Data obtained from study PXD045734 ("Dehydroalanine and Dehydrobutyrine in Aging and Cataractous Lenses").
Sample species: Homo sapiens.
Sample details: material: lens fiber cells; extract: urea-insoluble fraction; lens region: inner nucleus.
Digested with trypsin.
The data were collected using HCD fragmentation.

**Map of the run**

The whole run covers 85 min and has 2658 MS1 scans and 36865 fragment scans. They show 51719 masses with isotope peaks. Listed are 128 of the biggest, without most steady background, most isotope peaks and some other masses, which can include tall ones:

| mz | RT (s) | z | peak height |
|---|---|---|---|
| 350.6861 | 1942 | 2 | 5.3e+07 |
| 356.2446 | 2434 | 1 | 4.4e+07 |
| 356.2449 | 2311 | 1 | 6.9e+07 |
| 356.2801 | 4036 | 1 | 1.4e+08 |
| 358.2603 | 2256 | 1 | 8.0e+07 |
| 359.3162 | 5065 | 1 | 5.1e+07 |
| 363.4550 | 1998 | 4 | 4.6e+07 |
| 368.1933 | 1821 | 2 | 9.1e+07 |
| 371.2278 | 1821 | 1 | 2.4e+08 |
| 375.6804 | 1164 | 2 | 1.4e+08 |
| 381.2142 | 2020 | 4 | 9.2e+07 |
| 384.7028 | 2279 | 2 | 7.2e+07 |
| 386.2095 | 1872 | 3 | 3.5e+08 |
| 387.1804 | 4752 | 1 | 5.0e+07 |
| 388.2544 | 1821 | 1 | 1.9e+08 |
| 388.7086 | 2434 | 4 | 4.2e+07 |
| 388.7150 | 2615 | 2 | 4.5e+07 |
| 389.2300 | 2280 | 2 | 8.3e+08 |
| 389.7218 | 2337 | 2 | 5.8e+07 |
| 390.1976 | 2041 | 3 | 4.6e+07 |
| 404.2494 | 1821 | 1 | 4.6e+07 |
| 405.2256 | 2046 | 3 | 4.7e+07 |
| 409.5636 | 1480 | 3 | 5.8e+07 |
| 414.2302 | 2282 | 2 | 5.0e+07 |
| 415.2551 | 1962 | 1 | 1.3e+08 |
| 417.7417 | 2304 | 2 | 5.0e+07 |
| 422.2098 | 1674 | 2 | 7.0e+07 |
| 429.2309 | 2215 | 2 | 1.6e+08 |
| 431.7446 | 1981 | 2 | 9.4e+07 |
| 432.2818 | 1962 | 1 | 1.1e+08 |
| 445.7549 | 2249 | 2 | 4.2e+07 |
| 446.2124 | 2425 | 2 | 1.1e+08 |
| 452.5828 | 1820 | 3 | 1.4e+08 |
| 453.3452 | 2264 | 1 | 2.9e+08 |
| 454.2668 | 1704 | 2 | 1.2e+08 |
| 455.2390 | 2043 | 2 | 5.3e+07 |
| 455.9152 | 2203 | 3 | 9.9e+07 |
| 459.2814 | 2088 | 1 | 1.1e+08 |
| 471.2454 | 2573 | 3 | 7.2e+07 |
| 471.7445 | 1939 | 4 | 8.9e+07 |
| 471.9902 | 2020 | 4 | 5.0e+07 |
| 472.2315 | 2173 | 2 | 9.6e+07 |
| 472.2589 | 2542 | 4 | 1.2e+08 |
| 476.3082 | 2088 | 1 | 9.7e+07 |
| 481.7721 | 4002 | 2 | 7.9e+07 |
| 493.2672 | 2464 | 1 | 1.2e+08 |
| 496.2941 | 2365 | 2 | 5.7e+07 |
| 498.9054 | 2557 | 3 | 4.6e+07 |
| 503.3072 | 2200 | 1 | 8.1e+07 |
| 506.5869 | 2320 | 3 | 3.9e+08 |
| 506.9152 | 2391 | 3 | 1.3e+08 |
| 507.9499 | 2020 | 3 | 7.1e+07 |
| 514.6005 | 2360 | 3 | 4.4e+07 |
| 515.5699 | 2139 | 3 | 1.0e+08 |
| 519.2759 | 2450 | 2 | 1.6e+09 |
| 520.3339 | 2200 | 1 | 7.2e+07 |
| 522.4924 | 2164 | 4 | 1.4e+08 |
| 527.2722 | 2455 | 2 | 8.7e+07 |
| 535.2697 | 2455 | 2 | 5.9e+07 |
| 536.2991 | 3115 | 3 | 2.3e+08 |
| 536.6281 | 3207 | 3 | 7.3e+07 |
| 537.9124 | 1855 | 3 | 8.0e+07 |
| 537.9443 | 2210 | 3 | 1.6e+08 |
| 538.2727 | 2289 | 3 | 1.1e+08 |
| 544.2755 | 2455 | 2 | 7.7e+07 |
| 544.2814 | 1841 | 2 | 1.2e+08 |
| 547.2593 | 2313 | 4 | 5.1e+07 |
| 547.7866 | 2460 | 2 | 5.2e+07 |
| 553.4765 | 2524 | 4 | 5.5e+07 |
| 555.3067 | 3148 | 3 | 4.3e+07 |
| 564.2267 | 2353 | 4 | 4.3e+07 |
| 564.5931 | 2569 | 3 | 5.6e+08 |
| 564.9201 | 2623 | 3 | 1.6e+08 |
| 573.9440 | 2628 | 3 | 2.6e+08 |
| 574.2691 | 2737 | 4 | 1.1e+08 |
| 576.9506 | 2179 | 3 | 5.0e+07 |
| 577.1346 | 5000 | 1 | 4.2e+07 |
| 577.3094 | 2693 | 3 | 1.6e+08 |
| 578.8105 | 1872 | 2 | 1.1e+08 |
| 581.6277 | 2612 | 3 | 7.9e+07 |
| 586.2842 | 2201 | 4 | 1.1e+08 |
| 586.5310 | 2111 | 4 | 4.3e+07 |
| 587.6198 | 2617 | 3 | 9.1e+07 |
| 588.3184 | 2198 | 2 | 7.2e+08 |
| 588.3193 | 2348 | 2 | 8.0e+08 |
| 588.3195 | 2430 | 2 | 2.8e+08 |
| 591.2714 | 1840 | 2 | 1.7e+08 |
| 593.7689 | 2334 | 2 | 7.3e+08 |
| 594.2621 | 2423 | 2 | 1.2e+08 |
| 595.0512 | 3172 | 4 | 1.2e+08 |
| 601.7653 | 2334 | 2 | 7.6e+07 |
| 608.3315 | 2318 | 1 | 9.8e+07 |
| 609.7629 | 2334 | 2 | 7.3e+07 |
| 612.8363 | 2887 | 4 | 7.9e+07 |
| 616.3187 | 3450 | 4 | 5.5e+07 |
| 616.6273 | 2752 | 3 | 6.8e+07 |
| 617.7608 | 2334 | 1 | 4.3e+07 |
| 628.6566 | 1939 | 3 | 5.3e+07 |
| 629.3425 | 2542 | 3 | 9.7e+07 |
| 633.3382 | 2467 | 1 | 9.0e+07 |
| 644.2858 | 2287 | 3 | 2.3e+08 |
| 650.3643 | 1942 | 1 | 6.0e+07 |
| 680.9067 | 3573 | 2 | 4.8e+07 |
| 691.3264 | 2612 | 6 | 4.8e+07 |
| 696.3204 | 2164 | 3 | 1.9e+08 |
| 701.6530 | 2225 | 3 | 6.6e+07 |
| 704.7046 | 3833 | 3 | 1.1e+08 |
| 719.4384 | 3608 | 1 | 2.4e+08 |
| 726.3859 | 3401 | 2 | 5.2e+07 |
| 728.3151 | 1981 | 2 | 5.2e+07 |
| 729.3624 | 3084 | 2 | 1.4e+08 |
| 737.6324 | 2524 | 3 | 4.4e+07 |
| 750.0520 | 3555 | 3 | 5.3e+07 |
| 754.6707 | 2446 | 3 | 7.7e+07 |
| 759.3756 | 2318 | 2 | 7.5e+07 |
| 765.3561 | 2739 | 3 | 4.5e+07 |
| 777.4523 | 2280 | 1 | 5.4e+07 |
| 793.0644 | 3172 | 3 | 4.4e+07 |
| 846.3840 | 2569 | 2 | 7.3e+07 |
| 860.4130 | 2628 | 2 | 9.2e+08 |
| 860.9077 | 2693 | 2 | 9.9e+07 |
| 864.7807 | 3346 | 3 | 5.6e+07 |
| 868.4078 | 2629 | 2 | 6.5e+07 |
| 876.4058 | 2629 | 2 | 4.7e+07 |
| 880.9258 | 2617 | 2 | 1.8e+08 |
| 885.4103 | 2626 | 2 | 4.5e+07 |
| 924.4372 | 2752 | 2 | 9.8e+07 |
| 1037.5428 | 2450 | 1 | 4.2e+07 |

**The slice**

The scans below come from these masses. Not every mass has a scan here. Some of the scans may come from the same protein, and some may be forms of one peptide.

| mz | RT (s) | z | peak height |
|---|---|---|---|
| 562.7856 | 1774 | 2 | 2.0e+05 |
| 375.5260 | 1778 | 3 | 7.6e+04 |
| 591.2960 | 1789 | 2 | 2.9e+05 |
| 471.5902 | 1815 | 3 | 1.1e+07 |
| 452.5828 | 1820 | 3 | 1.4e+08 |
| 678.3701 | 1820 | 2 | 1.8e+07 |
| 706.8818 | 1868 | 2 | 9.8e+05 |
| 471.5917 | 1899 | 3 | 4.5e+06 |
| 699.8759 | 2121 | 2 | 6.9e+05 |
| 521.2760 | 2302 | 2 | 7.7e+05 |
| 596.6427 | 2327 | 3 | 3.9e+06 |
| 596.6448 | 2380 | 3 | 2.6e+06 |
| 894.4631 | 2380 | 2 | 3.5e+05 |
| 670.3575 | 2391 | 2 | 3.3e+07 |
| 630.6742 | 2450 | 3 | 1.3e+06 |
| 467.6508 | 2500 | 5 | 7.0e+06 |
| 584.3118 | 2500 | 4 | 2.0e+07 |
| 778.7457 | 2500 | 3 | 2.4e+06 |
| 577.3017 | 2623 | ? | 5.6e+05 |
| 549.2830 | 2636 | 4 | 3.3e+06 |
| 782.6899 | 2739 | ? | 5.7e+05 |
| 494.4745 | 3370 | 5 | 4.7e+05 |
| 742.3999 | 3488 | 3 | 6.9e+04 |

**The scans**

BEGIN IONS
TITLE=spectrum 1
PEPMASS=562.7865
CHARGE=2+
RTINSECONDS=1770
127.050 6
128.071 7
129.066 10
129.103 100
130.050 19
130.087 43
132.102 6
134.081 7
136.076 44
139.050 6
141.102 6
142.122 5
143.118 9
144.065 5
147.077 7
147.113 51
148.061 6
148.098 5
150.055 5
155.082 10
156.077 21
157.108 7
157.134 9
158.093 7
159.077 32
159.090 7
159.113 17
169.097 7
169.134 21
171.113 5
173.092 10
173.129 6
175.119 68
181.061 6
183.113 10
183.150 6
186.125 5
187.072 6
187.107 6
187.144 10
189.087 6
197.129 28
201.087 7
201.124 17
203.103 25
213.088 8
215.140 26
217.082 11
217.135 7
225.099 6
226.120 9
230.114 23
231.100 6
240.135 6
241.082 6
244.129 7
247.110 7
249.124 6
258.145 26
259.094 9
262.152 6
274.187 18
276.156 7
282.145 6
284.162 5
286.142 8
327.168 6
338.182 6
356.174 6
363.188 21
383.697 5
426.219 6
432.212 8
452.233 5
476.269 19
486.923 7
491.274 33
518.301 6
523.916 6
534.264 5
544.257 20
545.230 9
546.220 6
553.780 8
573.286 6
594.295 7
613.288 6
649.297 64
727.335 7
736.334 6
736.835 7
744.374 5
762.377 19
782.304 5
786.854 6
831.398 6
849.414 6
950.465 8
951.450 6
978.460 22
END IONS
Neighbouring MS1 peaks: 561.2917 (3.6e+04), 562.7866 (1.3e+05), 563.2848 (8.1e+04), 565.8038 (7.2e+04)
ID: RTFEDISEK
Match probability: 0.98
Source protein: Glutathione synthetase (GSS, P48637)
Annotation: {"147.113": "y1+", "276.156": "y2+", "363.188": "y3+", "476.269": "y4+", "534.264": "b4+", "649.297": "b5+", "762.377": "b6+", "849.414": "b7+", "978.460": "b8+", "129.103": "y1-H2O+", "130.087": "y1-NH3+", "258.145": "y2-H2O+", "573.286": "y5-H2O+", "744.374": "b6-H2O+", "831.398": "b7-H2O+", "950.465": "a8+", "553.780": "precursor-H2O++"}

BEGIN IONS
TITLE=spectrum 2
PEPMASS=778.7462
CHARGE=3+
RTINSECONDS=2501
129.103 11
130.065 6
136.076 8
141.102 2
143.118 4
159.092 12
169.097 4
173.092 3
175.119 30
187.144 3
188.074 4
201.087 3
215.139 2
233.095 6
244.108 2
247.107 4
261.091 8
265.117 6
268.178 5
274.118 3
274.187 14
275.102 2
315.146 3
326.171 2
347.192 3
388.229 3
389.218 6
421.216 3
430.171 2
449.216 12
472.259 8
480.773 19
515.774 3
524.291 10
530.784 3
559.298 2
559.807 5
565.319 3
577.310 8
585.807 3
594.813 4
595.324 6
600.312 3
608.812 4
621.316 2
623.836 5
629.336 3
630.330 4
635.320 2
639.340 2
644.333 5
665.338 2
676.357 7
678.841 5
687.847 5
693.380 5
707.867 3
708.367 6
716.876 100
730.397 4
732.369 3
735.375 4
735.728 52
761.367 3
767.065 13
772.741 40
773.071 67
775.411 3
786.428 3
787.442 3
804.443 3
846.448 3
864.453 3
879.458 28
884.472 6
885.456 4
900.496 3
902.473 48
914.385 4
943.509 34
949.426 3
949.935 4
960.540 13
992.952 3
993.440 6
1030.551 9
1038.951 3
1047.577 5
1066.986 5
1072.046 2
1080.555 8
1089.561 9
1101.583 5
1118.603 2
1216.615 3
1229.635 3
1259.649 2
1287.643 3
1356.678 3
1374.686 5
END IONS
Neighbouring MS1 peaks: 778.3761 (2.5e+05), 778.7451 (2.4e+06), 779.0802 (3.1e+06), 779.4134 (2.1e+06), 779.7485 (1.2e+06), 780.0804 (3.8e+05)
ID: EYRKPIDWGAASPAVQSFRR
Match probability: 0.99
Source protein: Gamma-crystallin S (CRYGS, P22914)
Annotation: {"175.119": "y1+", "565.319": "y4+", "693.380": "y5+", "347.192": "y5++", "960.540": "y8+", "480.773": "y8++", "1047.577": "y9+", "524.291": "y9++", "1118.603": "y10+", "559.807": "y10++", "595.324": "y11++", "623.836": "y12++", "716.876": "y13++", "879.458": "y16++", "943.509": "y17++", "629.336": "y17+++", "735.728": "y19+++", "449.216": "b3+", "577.310": "b4+", "787.442": "b6+", "902.473": "b7+", "1216.615": "b10+", "608.812": "b10++", "1287.643": "b11+", "644.333": "b11++", "1374.686": "b12+", "687.847": "b12++", "885.456": "b16++", "1080.555": "b19++", "676.357": "y5-NH3+", "846.448": "y7-NH3+", "472.259": "y8-NH3++", "1030.551": "y9-NH3+", "515.774": "y9-NH3++", "1101.583": "y10-NH3+", "1229.635": "y12-NH3+", "707.867": "y13-H2O++", "708.367": "y13-NH3++", "275.102": "b2-H2O+", "559.298": "b4-H2O+", "884.472": "b7-H2O+", "635.320": "b11-H2O++", "1356.678": "b12-H2O+", "678.841": "b12-H2O++", "1072.046": "b19-NH3++", "265.117": "a2+", "421.216": "a3+", "1259.649": "a11+", "772.741": "precursor-H2O+++", "773.071": "precursor-NH3+++", "141.102": "internal-PA-CO", "169.097": "internal-PA", "244.108": "internal-WG", "315.146": "internal-WGA", "326.171": "internal-PID", "430.171": "internal-DWGA", "630.330": "internal-PAVQSF", "136.076": "imm Y", "159.092": "imm W"}

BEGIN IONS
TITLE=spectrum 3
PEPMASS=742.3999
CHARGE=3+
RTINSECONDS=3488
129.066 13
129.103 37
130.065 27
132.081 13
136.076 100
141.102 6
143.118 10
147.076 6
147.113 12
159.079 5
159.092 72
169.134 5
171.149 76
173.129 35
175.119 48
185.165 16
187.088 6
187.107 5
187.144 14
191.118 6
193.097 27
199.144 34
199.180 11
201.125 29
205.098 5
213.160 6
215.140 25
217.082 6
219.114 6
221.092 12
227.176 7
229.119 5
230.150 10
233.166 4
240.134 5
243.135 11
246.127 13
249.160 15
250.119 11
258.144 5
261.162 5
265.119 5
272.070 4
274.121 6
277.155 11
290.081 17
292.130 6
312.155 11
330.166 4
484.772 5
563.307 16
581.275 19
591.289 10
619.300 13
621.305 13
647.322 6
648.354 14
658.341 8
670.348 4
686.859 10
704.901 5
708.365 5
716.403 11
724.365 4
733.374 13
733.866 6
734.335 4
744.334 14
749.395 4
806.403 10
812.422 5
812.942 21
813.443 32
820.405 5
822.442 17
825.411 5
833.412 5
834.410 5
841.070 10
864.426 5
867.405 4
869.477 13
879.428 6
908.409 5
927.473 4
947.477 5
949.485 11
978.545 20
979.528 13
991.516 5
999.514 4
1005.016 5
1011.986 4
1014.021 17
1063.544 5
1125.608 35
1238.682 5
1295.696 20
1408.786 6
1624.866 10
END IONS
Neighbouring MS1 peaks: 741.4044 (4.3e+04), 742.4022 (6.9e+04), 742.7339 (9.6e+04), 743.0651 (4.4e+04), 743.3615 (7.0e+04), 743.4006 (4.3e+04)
ID: VVQ[Deamidated]C[Carbamidomethyl]ISELGIFGVYVRQEK
Match probability: 0.75
Also possible: VVQC[Carbamidomethyl]ISELGIFGVYVRQEK isolated at M+1 (confidence 0.25)
Either deamidation, or the instrument picked a heavier isotope.
Source protein: Glutathione synthetase (GSS, P48637)
Annotation, taking the likeliest candidate: {"147.113": "y1+", "822.442": "y6+", "978.545": "y8+", "1125.608": "y9+", "563.307": "y9++", "1238.682": "y10+", "1295.696": "y11+", "648.354": "y11++", "1408.786": "y12+", "704.901": "y12++", "1624.866": "y14+", "812.942": "y14++", "869.477": "y15++", "949.485": "y16++", "1014.021": "y17++", "1063.544": "y18++", "199.144": "b2+", "129.103": "y1-H2O+", "258.144": "y2-H2O+", "1005.016": "y17-H2O++", "171.149": "a2+", "312.155": "internal-ISE-H2O", "330.166": "internal-ISE", "136.076": "imm Y", "813.443": "y14++ iso1"}

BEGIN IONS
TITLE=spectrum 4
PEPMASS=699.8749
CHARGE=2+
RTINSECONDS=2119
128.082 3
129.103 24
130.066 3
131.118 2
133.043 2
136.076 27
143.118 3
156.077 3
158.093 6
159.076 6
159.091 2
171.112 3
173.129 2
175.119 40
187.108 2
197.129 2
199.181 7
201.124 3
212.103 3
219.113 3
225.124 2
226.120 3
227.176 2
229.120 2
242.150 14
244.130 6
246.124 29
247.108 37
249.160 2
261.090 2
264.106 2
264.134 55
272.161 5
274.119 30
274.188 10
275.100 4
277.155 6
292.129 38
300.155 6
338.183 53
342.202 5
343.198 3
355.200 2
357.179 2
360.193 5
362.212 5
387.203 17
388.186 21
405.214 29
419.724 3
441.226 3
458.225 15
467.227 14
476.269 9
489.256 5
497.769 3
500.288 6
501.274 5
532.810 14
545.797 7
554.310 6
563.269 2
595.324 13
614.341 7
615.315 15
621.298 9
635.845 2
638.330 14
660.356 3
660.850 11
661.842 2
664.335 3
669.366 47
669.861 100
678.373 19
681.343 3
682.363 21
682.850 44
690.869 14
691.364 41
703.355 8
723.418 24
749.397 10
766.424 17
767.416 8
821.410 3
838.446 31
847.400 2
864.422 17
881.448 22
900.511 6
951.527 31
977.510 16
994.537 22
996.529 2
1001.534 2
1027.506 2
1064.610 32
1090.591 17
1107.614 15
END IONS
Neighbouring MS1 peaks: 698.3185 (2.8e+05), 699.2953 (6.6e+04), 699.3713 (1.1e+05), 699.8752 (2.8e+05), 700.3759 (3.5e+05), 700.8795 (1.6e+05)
ID: QYLLDKK[Carbamyl]EYR
Match probability: 0.80
Also possible: QYLLDK[Carbamyl]KEYR (confidence 0.10)
Same sequence; the site is what is uncertain.
Source protein: Gamma-crystallin S (CRYGS, P22914)
Annotation, taking the likeliest candidate: {"175.119": "y1+", "338.183": "y2+", "467.227": "y3+", "638.330": "y4+", "766.424": "y5+", "881.448": "y6+", "441.226": "y6++", "994.537": "y7+", "497.769": "y7++", "1107.614": "y8+", "554.310": "y8++", "635.845": "y9++", "292.129": "b2+", "405.214": "b3+", "158.093": "y1-NH3+", "621.298": "y4-NH3+", "749.397": "y5-NH3+", "864.422": "y6-NH3+", "977.510": "y7-NH3+", "489.256": "y7-NH3++", "1090.591": "y8-NH3+", "545.797": "y8-NH3++", "274.119": "b2-H2O+", "275.100": "b2-NH3+", "387.203": "b3-H2O+", "388.186": "b3-NH3+", "500.288": "b4-H2O+", "501.274": "b4-NH3+", "615.315": "b5-H2O+", "264.134": "a2+", "690.869": "precursor-H2O++", "691.364": "precursor-NH3++", "199.181": "internal-LL-CO", "201.124": "internal-LD-CO", "227.176": "internal-LL", "229.120": "internal-LD", "244.130": "internal-DK", "249.160": "internal-YL-CO", "277.155": "internal-YL", "342.202": "internal-LLD", "136.076": "imm Y"}

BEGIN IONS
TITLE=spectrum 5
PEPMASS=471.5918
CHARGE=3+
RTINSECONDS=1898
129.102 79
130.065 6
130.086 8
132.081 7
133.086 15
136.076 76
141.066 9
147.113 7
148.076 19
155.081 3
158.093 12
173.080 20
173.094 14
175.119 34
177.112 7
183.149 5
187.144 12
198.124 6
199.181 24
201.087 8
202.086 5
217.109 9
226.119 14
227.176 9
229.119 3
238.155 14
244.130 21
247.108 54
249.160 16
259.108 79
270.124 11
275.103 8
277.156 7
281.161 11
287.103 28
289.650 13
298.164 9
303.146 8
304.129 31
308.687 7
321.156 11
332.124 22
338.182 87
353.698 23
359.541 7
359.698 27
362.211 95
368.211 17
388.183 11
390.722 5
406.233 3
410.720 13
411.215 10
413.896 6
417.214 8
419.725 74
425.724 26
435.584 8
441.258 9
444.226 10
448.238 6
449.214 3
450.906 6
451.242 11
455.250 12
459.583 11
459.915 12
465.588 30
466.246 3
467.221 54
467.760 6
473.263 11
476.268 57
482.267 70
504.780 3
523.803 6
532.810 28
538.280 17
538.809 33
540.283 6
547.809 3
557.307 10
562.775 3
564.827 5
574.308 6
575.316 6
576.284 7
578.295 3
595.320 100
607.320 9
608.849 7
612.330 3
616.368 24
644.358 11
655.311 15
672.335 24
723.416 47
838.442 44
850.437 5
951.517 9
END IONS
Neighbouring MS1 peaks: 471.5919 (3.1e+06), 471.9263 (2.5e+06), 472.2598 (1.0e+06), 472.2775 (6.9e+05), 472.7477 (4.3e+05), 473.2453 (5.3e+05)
ID: none found

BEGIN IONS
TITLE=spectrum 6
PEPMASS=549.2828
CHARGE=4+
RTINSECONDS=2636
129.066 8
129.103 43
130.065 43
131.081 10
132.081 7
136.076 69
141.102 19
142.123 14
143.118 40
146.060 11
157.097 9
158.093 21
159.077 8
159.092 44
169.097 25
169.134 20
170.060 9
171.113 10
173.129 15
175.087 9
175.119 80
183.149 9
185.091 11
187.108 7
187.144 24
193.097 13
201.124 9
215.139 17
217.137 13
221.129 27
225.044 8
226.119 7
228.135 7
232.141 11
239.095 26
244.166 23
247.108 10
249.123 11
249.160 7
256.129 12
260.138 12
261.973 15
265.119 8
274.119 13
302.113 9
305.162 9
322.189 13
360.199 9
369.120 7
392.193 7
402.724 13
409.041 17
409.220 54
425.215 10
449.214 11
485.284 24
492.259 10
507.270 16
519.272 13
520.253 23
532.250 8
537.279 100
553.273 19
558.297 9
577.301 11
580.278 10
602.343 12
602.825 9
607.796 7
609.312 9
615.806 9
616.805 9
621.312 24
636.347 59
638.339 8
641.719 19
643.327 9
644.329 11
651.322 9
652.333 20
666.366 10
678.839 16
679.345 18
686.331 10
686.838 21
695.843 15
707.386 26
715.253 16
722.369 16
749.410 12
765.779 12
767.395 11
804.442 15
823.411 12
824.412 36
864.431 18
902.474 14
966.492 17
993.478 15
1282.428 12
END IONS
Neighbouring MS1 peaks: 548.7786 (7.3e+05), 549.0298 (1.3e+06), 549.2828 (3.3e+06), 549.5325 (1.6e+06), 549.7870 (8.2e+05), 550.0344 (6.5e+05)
Against scan 2, this peptide measures about 140.11 Da lighter. Shared peaks include scan 2's b3+, b4+, b7+ and y1+.
ID: EYRKPIDW[Oxidation]GAASPAVQSFR
Match probability: 0.65
Source protein: Gamma-crystallin S (CRYGS, P22914), if the peptide is right
Annotation: {"175.119": "y1+", "322.189": "y2+", "409.220": "y3+", "537.279": "y4+", "636.347": "y5+", "707.386": "y6+", "804.442": "y7+", "402.724": "y7++", "449.214": "b3+", "577.301": "b4+", "902.474": "b7+", "616.805": "b10++", "652.333": "b11++", "695.843": "b12++", "520.253": "b14+++", "158.093": "y1-NH3+", "305.162": "y2-NH3+", "392.193": "y3-NH3+", "519.272": "y4-H2O+", "260.138": "y4-H2O++", "607.796": "b10-H2O++", "643.327": "b11-H2O++", "686.838": "b12-H2O++", "265.119": "a2+", "129.066": "internal-GA", "131.081": "internal-AS-CO", "141.102": "internal-PA-CO", "143.118": "internal-AV-CO", "157.097": "internal-SP-CO", "159.077": "internal-AS", "169.097": "internal-PA", "171.113": "internal-AV", "185.091": "internal-SP", "228.135": "internal-VQ", "256.129": "internal-ASP", "136.076": "imm Y", "159.092": "imm W"}

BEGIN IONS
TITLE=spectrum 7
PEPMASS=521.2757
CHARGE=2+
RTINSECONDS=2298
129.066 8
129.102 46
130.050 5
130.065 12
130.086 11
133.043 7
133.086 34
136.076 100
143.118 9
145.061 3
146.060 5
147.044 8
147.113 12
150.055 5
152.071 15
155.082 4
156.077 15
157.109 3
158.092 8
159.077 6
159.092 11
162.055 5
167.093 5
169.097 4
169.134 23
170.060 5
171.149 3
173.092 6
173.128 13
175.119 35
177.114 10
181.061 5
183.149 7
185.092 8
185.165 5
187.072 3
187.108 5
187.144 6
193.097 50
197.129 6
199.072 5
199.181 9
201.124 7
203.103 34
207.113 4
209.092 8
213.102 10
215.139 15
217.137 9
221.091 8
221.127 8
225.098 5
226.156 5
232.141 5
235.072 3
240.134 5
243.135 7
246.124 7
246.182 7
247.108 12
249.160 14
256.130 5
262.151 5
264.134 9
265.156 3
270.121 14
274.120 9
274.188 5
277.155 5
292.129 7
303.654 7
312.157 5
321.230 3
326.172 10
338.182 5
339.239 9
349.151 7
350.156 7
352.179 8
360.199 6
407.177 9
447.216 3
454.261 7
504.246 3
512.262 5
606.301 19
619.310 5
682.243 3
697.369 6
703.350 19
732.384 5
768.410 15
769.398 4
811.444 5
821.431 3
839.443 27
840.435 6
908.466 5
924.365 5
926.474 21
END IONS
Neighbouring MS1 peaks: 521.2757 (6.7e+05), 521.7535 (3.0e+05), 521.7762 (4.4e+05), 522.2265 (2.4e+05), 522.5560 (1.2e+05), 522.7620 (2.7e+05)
ID: KPIDWGAASP
Match probability: 0.99
Source protein: Gamma-crystallin S (CRYGS, P22914)
Annotation: {"203.103": "y2+", "226.156": "b2+", "339.239": "b3+", "697.369": "b6+", "768.410": "b7+", "839.443": "b8+", "926.474": "b9+", "185.092": "y2-H2O+", "256.130": "y3-H2O+", "321.230": "b3-H2O+", "821.431": "b8-H2O+", "908.466": "b9-H2O+", "811.444": "a8+", "159.092": "imm W"}

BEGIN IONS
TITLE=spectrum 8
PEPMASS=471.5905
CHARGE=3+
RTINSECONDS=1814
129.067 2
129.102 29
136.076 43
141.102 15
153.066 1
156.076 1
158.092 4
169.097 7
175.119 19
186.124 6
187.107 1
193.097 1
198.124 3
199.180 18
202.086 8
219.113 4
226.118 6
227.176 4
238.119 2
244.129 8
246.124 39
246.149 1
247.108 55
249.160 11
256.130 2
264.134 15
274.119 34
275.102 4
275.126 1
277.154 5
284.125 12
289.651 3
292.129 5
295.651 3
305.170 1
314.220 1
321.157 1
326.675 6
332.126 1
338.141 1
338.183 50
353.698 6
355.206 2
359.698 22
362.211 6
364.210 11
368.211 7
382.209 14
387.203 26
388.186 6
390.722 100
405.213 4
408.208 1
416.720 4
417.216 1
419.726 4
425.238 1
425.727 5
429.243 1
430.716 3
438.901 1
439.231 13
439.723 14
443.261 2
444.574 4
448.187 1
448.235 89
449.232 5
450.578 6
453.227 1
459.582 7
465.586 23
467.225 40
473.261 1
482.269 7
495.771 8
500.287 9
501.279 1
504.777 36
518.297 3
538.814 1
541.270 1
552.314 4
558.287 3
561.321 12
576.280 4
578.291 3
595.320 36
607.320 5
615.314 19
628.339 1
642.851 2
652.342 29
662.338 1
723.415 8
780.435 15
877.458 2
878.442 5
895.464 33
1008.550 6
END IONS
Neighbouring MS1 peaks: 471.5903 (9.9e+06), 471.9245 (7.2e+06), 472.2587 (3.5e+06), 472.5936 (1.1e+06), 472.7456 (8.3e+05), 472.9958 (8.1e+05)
ID: QYLLDK[Carbamidomethyl]KEYR
Match probability: 0.45
Also possible: QYLLDKK[Carbamidomethyl]EYR (confidence 0.40)
Same sequence; the site is what is uncertain.
Source protein: Gamma-crystallin S (CRYGS, P22914)
Annotation, taking the likeliest candidate: {"175.119": "y1+", "338.183": "y2+", "467.225": "y3+", "595.320": "y4+", "780.435": "y5+", "390.722": "y5++", "895.464": "y6+", "448.235": "y6++", "1008.550": "y7+", "504.777": "y7++", "561.321": "y8++", "642.851": "y9++", "292.129": "b2+", "405.213": "b3+", "518.297": "b4+", "158.092": "y1-NH3+", "321.157": "y2-NH3+", "578.291": "y4-NH3+", "289.651": "y4-NH3++", "382.209": "y5-NH3++", "877.458": "y6-H2O+", "878.442": "y6-NH3+", "439.231": "y6-H2O++", "439.723": "y6-NH3++", "495.771": "y7-H2O++", "552.314": "y8-H2O++", "274.119": "b2-H2O+", "275.102": "b2-NH3+", "387.203": "b3-H2O+", "388.186": "b3-NH3+", "500.287": "b4-H2O+", "615.314": "b5-H2O+", "264.134": "a2+", "465.586": "precursor-H2O+++", "199.180": "internal-LL-CO", "227.176": "internal-LL", "249.160": "internal-YL-CO", "277.154": "internal-YL", "314.220": "internal-K[Carbamidomethyl]K", "429.243": "internal-DK[Carbamidomethyl]K", "443.261": "internal-K[Carbamidomethyl]KE", "558.287": "internal-DK[Carbamidomethyl]KE", "136.076": "imm Y"}

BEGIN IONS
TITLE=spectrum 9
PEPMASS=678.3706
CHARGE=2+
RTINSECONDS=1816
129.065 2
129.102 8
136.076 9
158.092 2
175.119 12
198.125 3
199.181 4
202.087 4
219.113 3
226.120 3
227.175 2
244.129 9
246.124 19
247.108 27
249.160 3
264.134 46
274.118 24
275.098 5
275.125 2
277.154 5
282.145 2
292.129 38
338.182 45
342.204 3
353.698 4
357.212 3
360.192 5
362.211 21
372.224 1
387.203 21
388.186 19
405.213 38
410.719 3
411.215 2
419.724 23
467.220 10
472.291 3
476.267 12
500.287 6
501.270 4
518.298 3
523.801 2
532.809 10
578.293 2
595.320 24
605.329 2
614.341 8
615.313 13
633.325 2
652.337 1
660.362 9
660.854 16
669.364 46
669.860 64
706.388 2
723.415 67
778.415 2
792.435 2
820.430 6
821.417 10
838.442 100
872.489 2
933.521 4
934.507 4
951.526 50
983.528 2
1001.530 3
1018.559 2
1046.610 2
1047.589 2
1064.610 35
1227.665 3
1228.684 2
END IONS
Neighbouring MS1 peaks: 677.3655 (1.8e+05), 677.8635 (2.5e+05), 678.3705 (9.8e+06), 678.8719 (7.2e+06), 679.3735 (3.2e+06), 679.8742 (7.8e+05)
ID: QYLLDKKEYR
Match probability: 0.99
Source protein: Gamma-crystallin S (CRYGS, P22914)
Annotation: {"175.119": "y1+", "338.182": "y2+", "595.320": "y4+", "723.415": "y5+", "362.211": "y5++", "838.442": "y6+", "419.724": "y6++", "951.526": "y7+", "476.267": "y7++", "1064.610": "y8+", "532.809": "y8++", "1227.665": "y9+", "614.341": "y9++", "292.129": "b2+", "405.213": "b3+", "518.298": "b4+", "633.325": "b5+", "1018.559": "b8+", "158.092": "y1-NH3+", "578.293": "y4-NH3+", "706.388": "y5-NH3+", "353.698": "y5-NH3++", "820.430": "y6-H2O+", "821.417": "y6-NH3+", "410.719": "y6-H2O++", "411.215": "y6-NH3++", "933.521": "y7-H2O+", "934.507": "y7-NH3+", "1047.589": "y8-NH3+", "523.801": "y8-H2O++", "605.329": "y9-H2O++", "274.118": "b2-H2O+", "387.203": "b3-H2O+", "388.186": "b3-NH3+", "500.287": "b4-H2O+", "501.270": "b4-NH3+", "615.313": "b5-H2O+", "872.489": "b7-NH3+", "1001.530": "b8-NH3+", "264.134": "a2+", "669.364": "precursor-H2O++", "669.860": "precursor-NH3++", "199.181": "internal-LL-CO", "227.175": "internal-LL", "244.129": "internal-DK", "249.160": "internal-YL-CO", "277.154": "internal-YL", "342.204": "internal-LLD", "357.212": "internal-LDK", "372.224": "internal-DKK", "136.076": "imm Y"}

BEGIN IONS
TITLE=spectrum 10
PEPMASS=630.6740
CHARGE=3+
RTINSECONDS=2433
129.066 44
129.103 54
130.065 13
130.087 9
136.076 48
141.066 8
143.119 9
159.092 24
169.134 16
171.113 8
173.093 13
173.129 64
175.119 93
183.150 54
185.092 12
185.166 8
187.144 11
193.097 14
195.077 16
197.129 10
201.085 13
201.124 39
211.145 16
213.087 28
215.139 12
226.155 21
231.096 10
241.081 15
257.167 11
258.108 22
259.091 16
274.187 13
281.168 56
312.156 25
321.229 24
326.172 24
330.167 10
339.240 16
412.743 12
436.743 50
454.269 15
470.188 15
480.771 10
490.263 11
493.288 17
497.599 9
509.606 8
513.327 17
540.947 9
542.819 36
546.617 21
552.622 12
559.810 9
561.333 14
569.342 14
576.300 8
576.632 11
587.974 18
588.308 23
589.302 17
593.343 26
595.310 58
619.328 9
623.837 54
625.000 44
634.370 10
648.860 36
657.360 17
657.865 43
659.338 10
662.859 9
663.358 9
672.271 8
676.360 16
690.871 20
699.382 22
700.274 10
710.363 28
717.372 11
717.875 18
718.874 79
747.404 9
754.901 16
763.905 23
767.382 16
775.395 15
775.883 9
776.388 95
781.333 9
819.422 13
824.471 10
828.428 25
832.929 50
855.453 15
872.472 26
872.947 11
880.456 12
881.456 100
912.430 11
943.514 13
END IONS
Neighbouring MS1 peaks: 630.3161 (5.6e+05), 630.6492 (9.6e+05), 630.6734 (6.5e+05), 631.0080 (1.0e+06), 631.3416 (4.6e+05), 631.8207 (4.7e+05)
Against scan 2, the neutral mass is about 444.22 Da lighter. Recurring here: that scan's y1+, y8++, y10++ and y12++.
ID: KPIDW[Trp->Kynurenin]GAASPAVQSFRR
Match probability: 0.90
Source protein: Gamma-crystallin S (CRYGS, P22914)
Annotation: {"175.119": "y1+", "480.771": "y8++", "559.810": "y10++", "623.837": "y12++", "718.874": "y13++", "776.388": "y14++", "832.929": "y15++", "881.456": "y16++", "587.974": "y16+++", "226.155": "b2+", "339.240": "b3+", "454.269": "b4+", "676.360": "y5-NH3+", "943.514": "y8-NH3+", "710.363": "y13-NH3++", "767.382": "y14-H2O++", "872.947": "y16-NH3++", "321.229": "b3-H2O+", "625.000": "precursor-NH3+++", "326.172": "internal-PID", "159.092": "imm W", "588.308": "y16+++ iso1"}

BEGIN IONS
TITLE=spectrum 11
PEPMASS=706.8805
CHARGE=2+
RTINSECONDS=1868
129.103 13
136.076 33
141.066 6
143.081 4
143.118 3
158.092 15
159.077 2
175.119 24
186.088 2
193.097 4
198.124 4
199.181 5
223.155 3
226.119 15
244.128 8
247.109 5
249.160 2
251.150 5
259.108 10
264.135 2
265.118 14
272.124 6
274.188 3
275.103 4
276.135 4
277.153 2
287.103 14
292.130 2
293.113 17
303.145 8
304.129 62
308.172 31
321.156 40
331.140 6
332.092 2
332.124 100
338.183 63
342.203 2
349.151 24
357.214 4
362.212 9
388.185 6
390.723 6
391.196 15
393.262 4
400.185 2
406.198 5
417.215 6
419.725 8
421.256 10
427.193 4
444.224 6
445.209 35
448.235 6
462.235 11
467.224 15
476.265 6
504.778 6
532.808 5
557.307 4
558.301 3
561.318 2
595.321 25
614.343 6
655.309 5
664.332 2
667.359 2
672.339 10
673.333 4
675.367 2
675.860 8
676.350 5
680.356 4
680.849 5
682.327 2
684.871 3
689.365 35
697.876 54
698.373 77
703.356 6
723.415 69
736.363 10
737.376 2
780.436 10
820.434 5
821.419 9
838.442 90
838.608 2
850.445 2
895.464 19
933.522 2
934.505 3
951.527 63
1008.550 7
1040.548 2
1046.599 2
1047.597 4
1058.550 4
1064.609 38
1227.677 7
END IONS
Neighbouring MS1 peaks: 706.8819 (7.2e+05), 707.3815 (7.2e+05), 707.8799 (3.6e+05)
ID: [Carbamidomethyl]-QYLLDKKEYR
Match probability: 0.35
Source protein: Gamma-crystallin S (CRYGS, P22914), if the peptide is right
Annotation: {"175.119": "y1+", "338.183": "y2+", "467.224": "y3+", "595.321": "y4+", "723.415": "y5+", "362.212": "y5++", "838.442": "y6+", "419.725": "y6++", "951.527": "y7+", "476.265": "y7++", "1064.609": "y8+", "532.808": "y8++", "1227.677": "y9+", "614.343": "y9++", "186.088": "b1+", "349.151": "b2+", "462.235": "b3+", "820.434": "y6-H2O+", "821.419": "y6-NH3+", "933.522": "y7-H2O+", "934.505": "y7-NH3+", "1046.599": "y8-H2O+", "331.140": "b2-H2O+", "332.124": "b2-NH3+", "444.224": "b3-H2O+", "445.209": "b3-NH3+", "557.307": "b4-H2O+", "672.339": "b5-H2O+", "1058.550": "b8-NH3+", "158.092": "a1+", "321.156": "a2+", "697.876": "precursor-H2O++", "698.373": "precursor-NH3++", "244.128": "internal-DK", "249.160": "internal-YL-CO", "265.118": "internal-EY-CO", "275.103": "internal-EY-H2O", "277.153": "internal-YL", "293.113": "internal-EY", "342.203": "internal-LLD", "357.214": "internal-LDK", "136.076": "imm Y"}

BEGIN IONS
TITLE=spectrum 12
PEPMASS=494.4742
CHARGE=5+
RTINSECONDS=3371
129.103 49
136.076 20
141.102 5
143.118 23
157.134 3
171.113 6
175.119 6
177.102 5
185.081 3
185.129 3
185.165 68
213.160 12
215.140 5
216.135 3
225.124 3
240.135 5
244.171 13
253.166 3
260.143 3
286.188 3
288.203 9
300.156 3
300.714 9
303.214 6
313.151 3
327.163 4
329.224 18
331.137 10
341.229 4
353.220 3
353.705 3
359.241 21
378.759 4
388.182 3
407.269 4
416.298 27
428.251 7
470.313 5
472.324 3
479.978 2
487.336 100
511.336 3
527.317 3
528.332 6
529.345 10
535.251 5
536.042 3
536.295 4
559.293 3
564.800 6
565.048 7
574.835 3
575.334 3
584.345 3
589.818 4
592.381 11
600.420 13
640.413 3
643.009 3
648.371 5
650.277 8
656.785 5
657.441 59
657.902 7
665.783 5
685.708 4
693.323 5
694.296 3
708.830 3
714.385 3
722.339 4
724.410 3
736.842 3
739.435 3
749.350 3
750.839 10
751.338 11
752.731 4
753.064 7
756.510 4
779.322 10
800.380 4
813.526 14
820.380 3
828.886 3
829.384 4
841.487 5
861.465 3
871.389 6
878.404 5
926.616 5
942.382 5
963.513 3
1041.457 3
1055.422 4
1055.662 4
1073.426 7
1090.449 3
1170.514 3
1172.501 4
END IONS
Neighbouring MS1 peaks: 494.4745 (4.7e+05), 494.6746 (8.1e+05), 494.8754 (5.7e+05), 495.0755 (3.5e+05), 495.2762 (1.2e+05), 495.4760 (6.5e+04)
ID: EVYRILN[Deamidated]GEM[Oxidation]QIFSGLIALRK isolated at M+1
Match probability: 0.45
Also possible: EVYRILN[Deamidated]GEM[Oxidation]Q[Deamidated]IFSGLIALRK (confidence 0.10)
Either deamidation, or the instrument picked a heavier isotope.
Source protein: DNA excision repair protein ERCC-6 (ERCC6, Q03468), if the peptide is right
Annotation, taking the likeliest candidate: {"303.214": "y2+", "416.298": "y3+", "487.336": "y4+", "244.171": "y4++", "600.420": "y5+", "300.714": "y5++", "129.103": "y1-H2O+", "286.188": "y2-NH3+", "470.313": "y4-NH3+", "341.229": "internal-ALR", "136.076": "imm Y"}

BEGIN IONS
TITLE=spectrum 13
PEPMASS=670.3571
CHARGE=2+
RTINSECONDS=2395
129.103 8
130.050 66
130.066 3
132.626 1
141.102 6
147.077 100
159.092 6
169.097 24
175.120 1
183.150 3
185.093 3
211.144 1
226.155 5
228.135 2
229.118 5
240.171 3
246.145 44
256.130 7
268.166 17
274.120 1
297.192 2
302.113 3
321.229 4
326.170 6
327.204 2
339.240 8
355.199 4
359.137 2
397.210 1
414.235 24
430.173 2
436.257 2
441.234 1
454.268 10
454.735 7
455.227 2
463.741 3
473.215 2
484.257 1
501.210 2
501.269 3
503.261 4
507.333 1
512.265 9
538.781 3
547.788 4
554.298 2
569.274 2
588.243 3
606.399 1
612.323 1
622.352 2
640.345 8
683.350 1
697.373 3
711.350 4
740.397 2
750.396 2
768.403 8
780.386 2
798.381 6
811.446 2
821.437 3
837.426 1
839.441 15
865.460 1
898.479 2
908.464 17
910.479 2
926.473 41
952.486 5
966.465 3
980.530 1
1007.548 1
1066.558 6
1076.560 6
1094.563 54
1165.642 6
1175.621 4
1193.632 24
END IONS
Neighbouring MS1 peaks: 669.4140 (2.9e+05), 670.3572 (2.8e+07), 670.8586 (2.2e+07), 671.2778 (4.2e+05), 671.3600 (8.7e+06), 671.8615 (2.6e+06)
Against scan 7, this peptide measures about 298.16 Da heavier. The peaks in common include scan 7's b2+, b3+, b6+, b7+, b8+ and b9+. Moved by the same mass: scan 7's y2+ to 501.269 (y5+ here).
ID: KPIDWGAASPAVQ
Match probability: 0.99
Source protein: Gamma-crystallin S (CRYGS, P22914)
Annotation: {"147.077": "y1+", "246.145": "y2+", "414.235": "y4+", "501.269": "y5+", "226.155": "b2+", "339.240": "b3+", "454.268": "b4+", "640.345": "b5+", "697.373": "b6+", "768.403": "b7+", "839.441": "b8+", "926.473": "b9+", "463.741": "b9++", "512.265": "b10++", "1094.563": "b11+", "547.788": "b11++", "1193.632": "b12+", "130.050": "y1-NH3+", "228.135": "y2-H2O+", "229.118": "y2-NH3+", "397.210": "y4-NH3+", "554.298": "y6-H2O+", "321.229": "b3-H2O+", "436.257": "b4-H2O+", "750.396": "b7-H2O+", "821.437": "b8-H2O+", "908.464": "b9-H2O+", "454.735": "b9-H2O++", "455.227": "b9-NH3++", "503.261": "b10-H2O++", "1076.560": "b11-H2O+", "538.781": "b11-H2O++", "1175.621": "b12-H2O+", "811.446": "a8+", "898.479": "a9+", "1165.642": "a12+", "141.102": "internal-PA-CO", "169.097": "internal-PA", "183.150": "internal-PI-CO", "185.093": "internal-SP", "211.144": "internal-PI", "256.130": "internal-ASP", "268.166": "internal-PAV", "274.120": "internal-DW-CO", "302.113": "internal-DW", "326.170": "internal-PID", "355.199": "internal-SPAV", "359.137": "internal-DWG", "430.173": "internal-DWGA", "569.274": "internal-PIDWG", "159.092": "imm W"}

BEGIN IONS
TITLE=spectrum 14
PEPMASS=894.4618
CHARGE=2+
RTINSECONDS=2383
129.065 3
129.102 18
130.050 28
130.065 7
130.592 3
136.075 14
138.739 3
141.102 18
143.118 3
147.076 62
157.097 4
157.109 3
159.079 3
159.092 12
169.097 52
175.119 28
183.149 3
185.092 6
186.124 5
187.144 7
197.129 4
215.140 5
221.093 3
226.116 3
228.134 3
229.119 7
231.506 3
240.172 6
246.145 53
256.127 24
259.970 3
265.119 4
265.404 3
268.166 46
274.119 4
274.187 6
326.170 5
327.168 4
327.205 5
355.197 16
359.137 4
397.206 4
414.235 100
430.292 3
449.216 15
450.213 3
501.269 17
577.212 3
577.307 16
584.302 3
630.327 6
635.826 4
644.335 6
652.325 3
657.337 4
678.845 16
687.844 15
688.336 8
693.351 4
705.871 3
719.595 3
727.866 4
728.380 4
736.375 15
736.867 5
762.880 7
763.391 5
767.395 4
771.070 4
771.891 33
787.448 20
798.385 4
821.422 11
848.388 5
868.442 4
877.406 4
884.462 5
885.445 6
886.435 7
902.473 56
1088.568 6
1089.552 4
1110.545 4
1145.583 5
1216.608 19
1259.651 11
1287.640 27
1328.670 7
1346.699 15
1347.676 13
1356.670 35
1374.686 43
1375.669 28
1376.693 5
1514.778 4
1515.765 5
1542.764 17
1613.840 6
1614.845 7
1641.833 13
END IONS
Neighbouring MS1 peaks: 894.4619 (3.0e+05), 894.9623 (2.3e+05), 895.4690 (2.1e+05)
Relative to scan 13, this peptide measures about 448.21 Da heavier. Recurring here: scan 13's y1+, y2+, y4+ and y5+. Shifted by that mass: that scan's b3+ to 787.448 (b6+ here), b4+ to 902.473 (b7+ here), b5+ to 1088.568 (b8+ here), b6+ to 1145.583 (b9+ here), b7+ to 1216.608 (b10+ here).
ID: EYRKPIDWGAASPAVQ
Match probability: 0.98
Source protein: Gamma-crystallin S (CRYGS, P22914)
Annotation: {"147.076": "y1+", "246.145": "y2+", "414.235": "y4+", "501.269": "y5+", "886.435": "y9+", "449.216": "b3+", "577.307": "b4+", "787.448": "b6+", "902.473": "b7+", "1088.568": "b8+", "1145.583": "b9+", "1216.608": "b10+", "1287.640": "b11+", "644.335": "b11++", "1374.686": "b12+", "687.844": "b12++", "736.375": "b13++", "1542.764": "b14+", "771.891": "b14++", "1641.833": "b15+", "821.422": "b15++", "129.065": "y1-H2O+", "130.050": "y1-NH3+", "228.134": "y2-H2O+", "229.119": "y2-NH3+", "397.206": "y4-NH3+", "868.442": "y9-H2O+", "657.337": "b5-NH3+", "884.462": "b7-H2O+", "635.826": "b11-NH3++", "1356.670": "b12-H2O+", "678.845": "b12-H2O++", "727.866": "b13-NH3++", "762.880": "b14-H2O++", "763.391": "b14-NH3++", "265.119": "a2+", "1259.651": "a11+", "1514.778": "a14+", "1613.840": "a15+", "885.445": "precursor-H2O++", "141.102": "internal-PA-CO", "157.097": "internal-SP-CO", "169.097": "internal-PA", "185.092": "internal-SP", "256.127": "internal-ASP", "268.166": "internal-PAV", "326.170": "internal-PID", "327.168": "internal-AASP", "355.197": "internal-SPAV", "359.137": "internal-DWG", "136.075": "imm Y", "159.092": "imm W", "1614.845": "a15+ iso1"}

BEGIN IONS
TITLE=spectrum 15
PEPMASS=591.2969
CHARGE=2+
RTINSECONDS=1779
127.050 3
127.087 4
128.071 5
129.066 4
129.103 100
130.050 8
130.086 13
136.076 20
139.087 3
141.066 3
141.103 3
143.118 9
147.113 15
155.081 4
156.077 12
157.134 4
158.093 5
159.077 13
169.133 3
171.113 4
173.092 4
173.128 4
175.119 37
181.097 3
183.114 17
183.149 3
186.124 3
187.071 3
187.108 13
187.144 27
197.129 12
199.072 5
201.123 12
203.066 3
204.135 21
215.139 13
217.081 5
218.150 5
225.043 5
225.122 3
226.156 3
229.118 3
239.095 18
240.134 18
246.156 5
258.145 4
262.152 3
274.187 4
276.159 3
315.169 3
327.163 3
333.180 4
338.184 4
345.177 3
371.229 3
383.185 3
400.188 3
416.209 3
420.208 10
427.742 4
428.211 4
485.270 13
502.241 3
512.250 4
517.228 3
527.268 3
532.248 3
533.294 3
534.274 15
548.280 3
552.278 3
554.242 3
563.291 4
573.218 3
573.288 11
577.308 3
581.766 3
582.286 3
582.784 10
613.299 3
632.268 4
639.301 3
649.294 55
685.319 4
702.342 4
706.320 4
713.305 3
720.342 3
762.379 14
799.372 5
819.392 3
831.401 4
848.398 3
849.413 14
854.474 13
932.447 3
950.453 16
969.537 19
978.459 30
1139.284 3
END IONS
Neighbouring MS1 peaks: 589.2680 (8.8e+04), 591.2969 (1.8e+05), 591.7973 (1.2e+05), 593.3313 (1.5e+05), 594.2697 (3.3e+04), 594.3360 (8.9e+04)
Compared with scan 1, this peptide measures about 57.02 Da heavier. Recurring here: scan 1's b4+, b5+, b6+, b7+ and b8+. Shifted by that mass: that scan's y1+ to 204.135, y2+ to 333.180, y3+ to 420.208, y4+ to 533.294.
ID: RTFEDISEK[Carbamidomethyl]
Match probability: 0.55
Also possible: RTFEDISE[Carbamidomethyl]K (confidence 0.15)
Same sequence; the site is what is uncertain.
Source protein: Glutathione synthetase (GSS, P48637), if the peptide is right
Annotation, taking the likeliest candidate: {"204.135": "y1+", "333.180": "y2+", "420.208": "y3+", "533.294": "y4+", "534.274": "b4+", "649.294": "b5+", "762.379": "b6+", "849.413": "b7+", "978.459": "b8+", "186.124": "y1-H2O+", "187.108": "y1-NH3+", "315.169": "y2-H2O+", "258.145": "y4-H2O++", "632.268": "b5-NH3+", "831.401": "b7-H2O+", "416.209": "b7-H2O++", "582.286": "precursor-H2O++", "582.784": "precursor-NH3++"}

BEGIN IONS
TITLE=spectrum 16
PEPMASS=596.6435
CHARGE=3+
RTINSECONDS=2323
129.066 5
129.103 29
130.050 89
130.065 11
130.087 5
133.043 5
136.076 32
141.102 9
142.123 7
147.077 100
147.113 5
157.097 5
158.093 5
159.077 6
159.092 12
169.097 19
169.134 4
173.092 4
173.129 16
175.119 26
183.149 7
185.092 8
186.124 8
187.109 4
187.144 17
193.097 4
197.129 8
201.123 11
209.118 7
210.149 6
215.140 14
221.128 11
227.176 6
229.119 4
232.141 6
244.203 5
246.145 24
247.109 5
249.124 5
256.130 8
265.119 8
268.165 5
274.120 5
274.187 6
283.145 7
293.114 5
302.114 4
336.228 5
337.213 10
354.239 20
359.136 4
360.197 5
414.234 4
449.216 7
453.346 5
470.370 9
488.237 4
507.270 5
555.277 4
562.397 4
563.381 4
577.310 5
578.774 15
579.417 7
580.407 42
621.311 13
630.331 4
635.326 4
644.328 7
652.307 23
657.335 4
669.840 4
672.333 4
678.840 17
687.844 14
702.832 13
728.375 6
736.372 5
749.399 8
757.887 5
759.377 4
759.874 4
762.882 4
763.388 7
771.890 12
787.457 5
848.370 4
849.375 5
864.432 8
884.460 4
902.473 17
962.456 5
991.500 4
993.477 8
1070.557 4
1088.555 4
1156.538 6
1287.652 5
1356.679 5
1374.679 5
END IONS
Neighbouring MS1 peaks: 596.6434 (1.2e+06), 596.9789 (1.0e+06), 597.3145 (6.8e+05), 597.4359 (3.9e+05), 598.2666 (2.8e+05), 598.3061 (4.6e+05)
Same neutral mass as scan 14, at another charge. Shared peaks include that scan's b11++, b12+, b12++, b13++, b14++, y1+, y2+ and y4+.
ID: EYRKPIDWGAASPAVQ
Match probability: 0.98
Source protein: Gamma-crystallin S (CRYGS, P22914)
Annotation: {"147.077": "y1+", "246.145": "y2+", "414.234": "y4+", "293.114": "b2+", "449.216": "b3+", "577.310": "b4+", "902.473": "b7+", "1088.555": "b8+", "1287.652": "b11+", "644.328": "b11++", "1374.679": "b12+", "687.844": "b12++", "736.372": "b13++", "771.890": "b14++", "129.066": "y1-H2O+", "130.050": "y1-NH3+", "229.119": "y2-NH3+", "555.277": "y6-NH3+", "657.335": "b5-NH3+", "884.460": "b7-H2O+", "635.326": "b11-H2O++", "1356.679": "b12-H2O+", "678.840": "b12-H2O++", "762.882": "b14-H2O++", "265.119": "a2+", "141.102": "internal-PA-CO", "157.097": "internal-SP-CO", "159.077": "internal-AS", "169.097": "internal-PA", "185.092": "internal-SP", "256.130": "internal-ASP", "268.165": "internal-PAV", "274.120": "internal-DW-CO", "302.114": "internal-DW", "359.136": "internal-DWG", "136.076": "imm Y", "159.092": "imm W", "763.388": "b14-H2O++ iso1"}

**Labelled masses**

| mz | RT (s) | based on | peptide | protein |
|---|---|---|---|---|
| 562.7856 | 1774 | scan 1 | RTFEDISEK | GSS |
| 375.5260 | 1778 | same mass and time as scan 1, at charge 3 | RTFEDISEK | GSS |
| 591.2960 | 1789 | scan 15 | RTFEDISEK[Carbamidomethyl] (uncertain) | GSS, if the peptide is right |
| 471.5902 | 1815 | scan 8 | QYLLDK[Carbamidomethyl]KEYR (site uncertain) | CRYGS |
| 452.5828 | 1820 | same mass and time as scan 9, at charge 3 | QYLLDKKEYR | CRYGS |
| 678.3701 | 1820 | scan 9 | QYLLDKKEYR | CRYGS |
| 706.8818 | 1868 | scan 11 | [Carbamidomethyl]-QYLLDKKEYR (only a guess) | CRYGS, if the peptide is right |
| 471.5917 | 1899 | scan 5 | unknown | - |
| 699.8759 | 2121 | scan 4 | QYLLDKK[Carbamyl]EYR (site uncertain) | CRYGS |
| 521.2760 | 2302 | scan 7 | KPIDWGAASP | CRYGS |
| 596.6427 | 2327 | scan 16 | EYRKPIDWGAASPAVQ | CRYGS |
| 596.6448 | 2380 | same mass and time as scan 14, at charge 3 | EYRKPIDWGAASPAVQ | CRYGS |
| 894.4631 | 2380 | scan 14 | EYRKPIDWGAASPAVQ | CRYGS |
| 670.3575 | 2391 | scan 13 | KPIDWGAASPAVQ | CRYGS |
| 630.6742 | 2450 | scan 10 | KPIDW[Trp->Kynurenin]GAASPAVQSFRR | CRYGS |
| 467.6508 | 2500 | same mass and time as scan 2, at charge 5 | EYRKPIDWGAASPAVQSFRR | CRYGS |
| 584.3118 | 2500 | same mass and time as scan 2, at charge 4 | EYRKPIDWGAASPAVQSFRR | CRYGS |
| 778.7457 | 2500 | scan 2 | EYRKPIDWGAASPAVQSFRR | CRYGS |
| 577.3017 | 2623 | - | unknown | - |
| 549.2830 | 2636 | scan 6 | EYRKPIDW[Oxidation]GAASPAVQSFR (uncertain) | CRYGS, if the peptide is right |
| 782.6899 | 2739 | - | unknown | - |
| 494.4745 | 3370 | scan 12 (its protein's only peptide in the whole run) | EVYRILN[Deamidated]GEM[Oxidation]QIFSGLIALRK isolated at M+1 (only a guess) | ERCC6, if the peptide is right (rests on one peptide) |
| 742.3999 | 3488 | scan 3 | VVQ[Deamidated]C[Carbamidomethyl]ISELGIFGVYVRQEK (uncertain) | GSS |

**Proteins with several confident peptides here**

- Scans 1 and 3: 2 peptides of Glutathione synthetase (GSS, P48637). These scans cover residues 237-245 and 419-437 of its 474 residues. Scan 15 may belong here too.
- Scans 2, 4, 7, 8, 9, 10, 13, 14 and 16: 6 peptides of Gamma-crystallin S (CRYGS, P22914). These scans cover residues 149-175 of its 178 residues. Scans 6 and 11 may belong here too.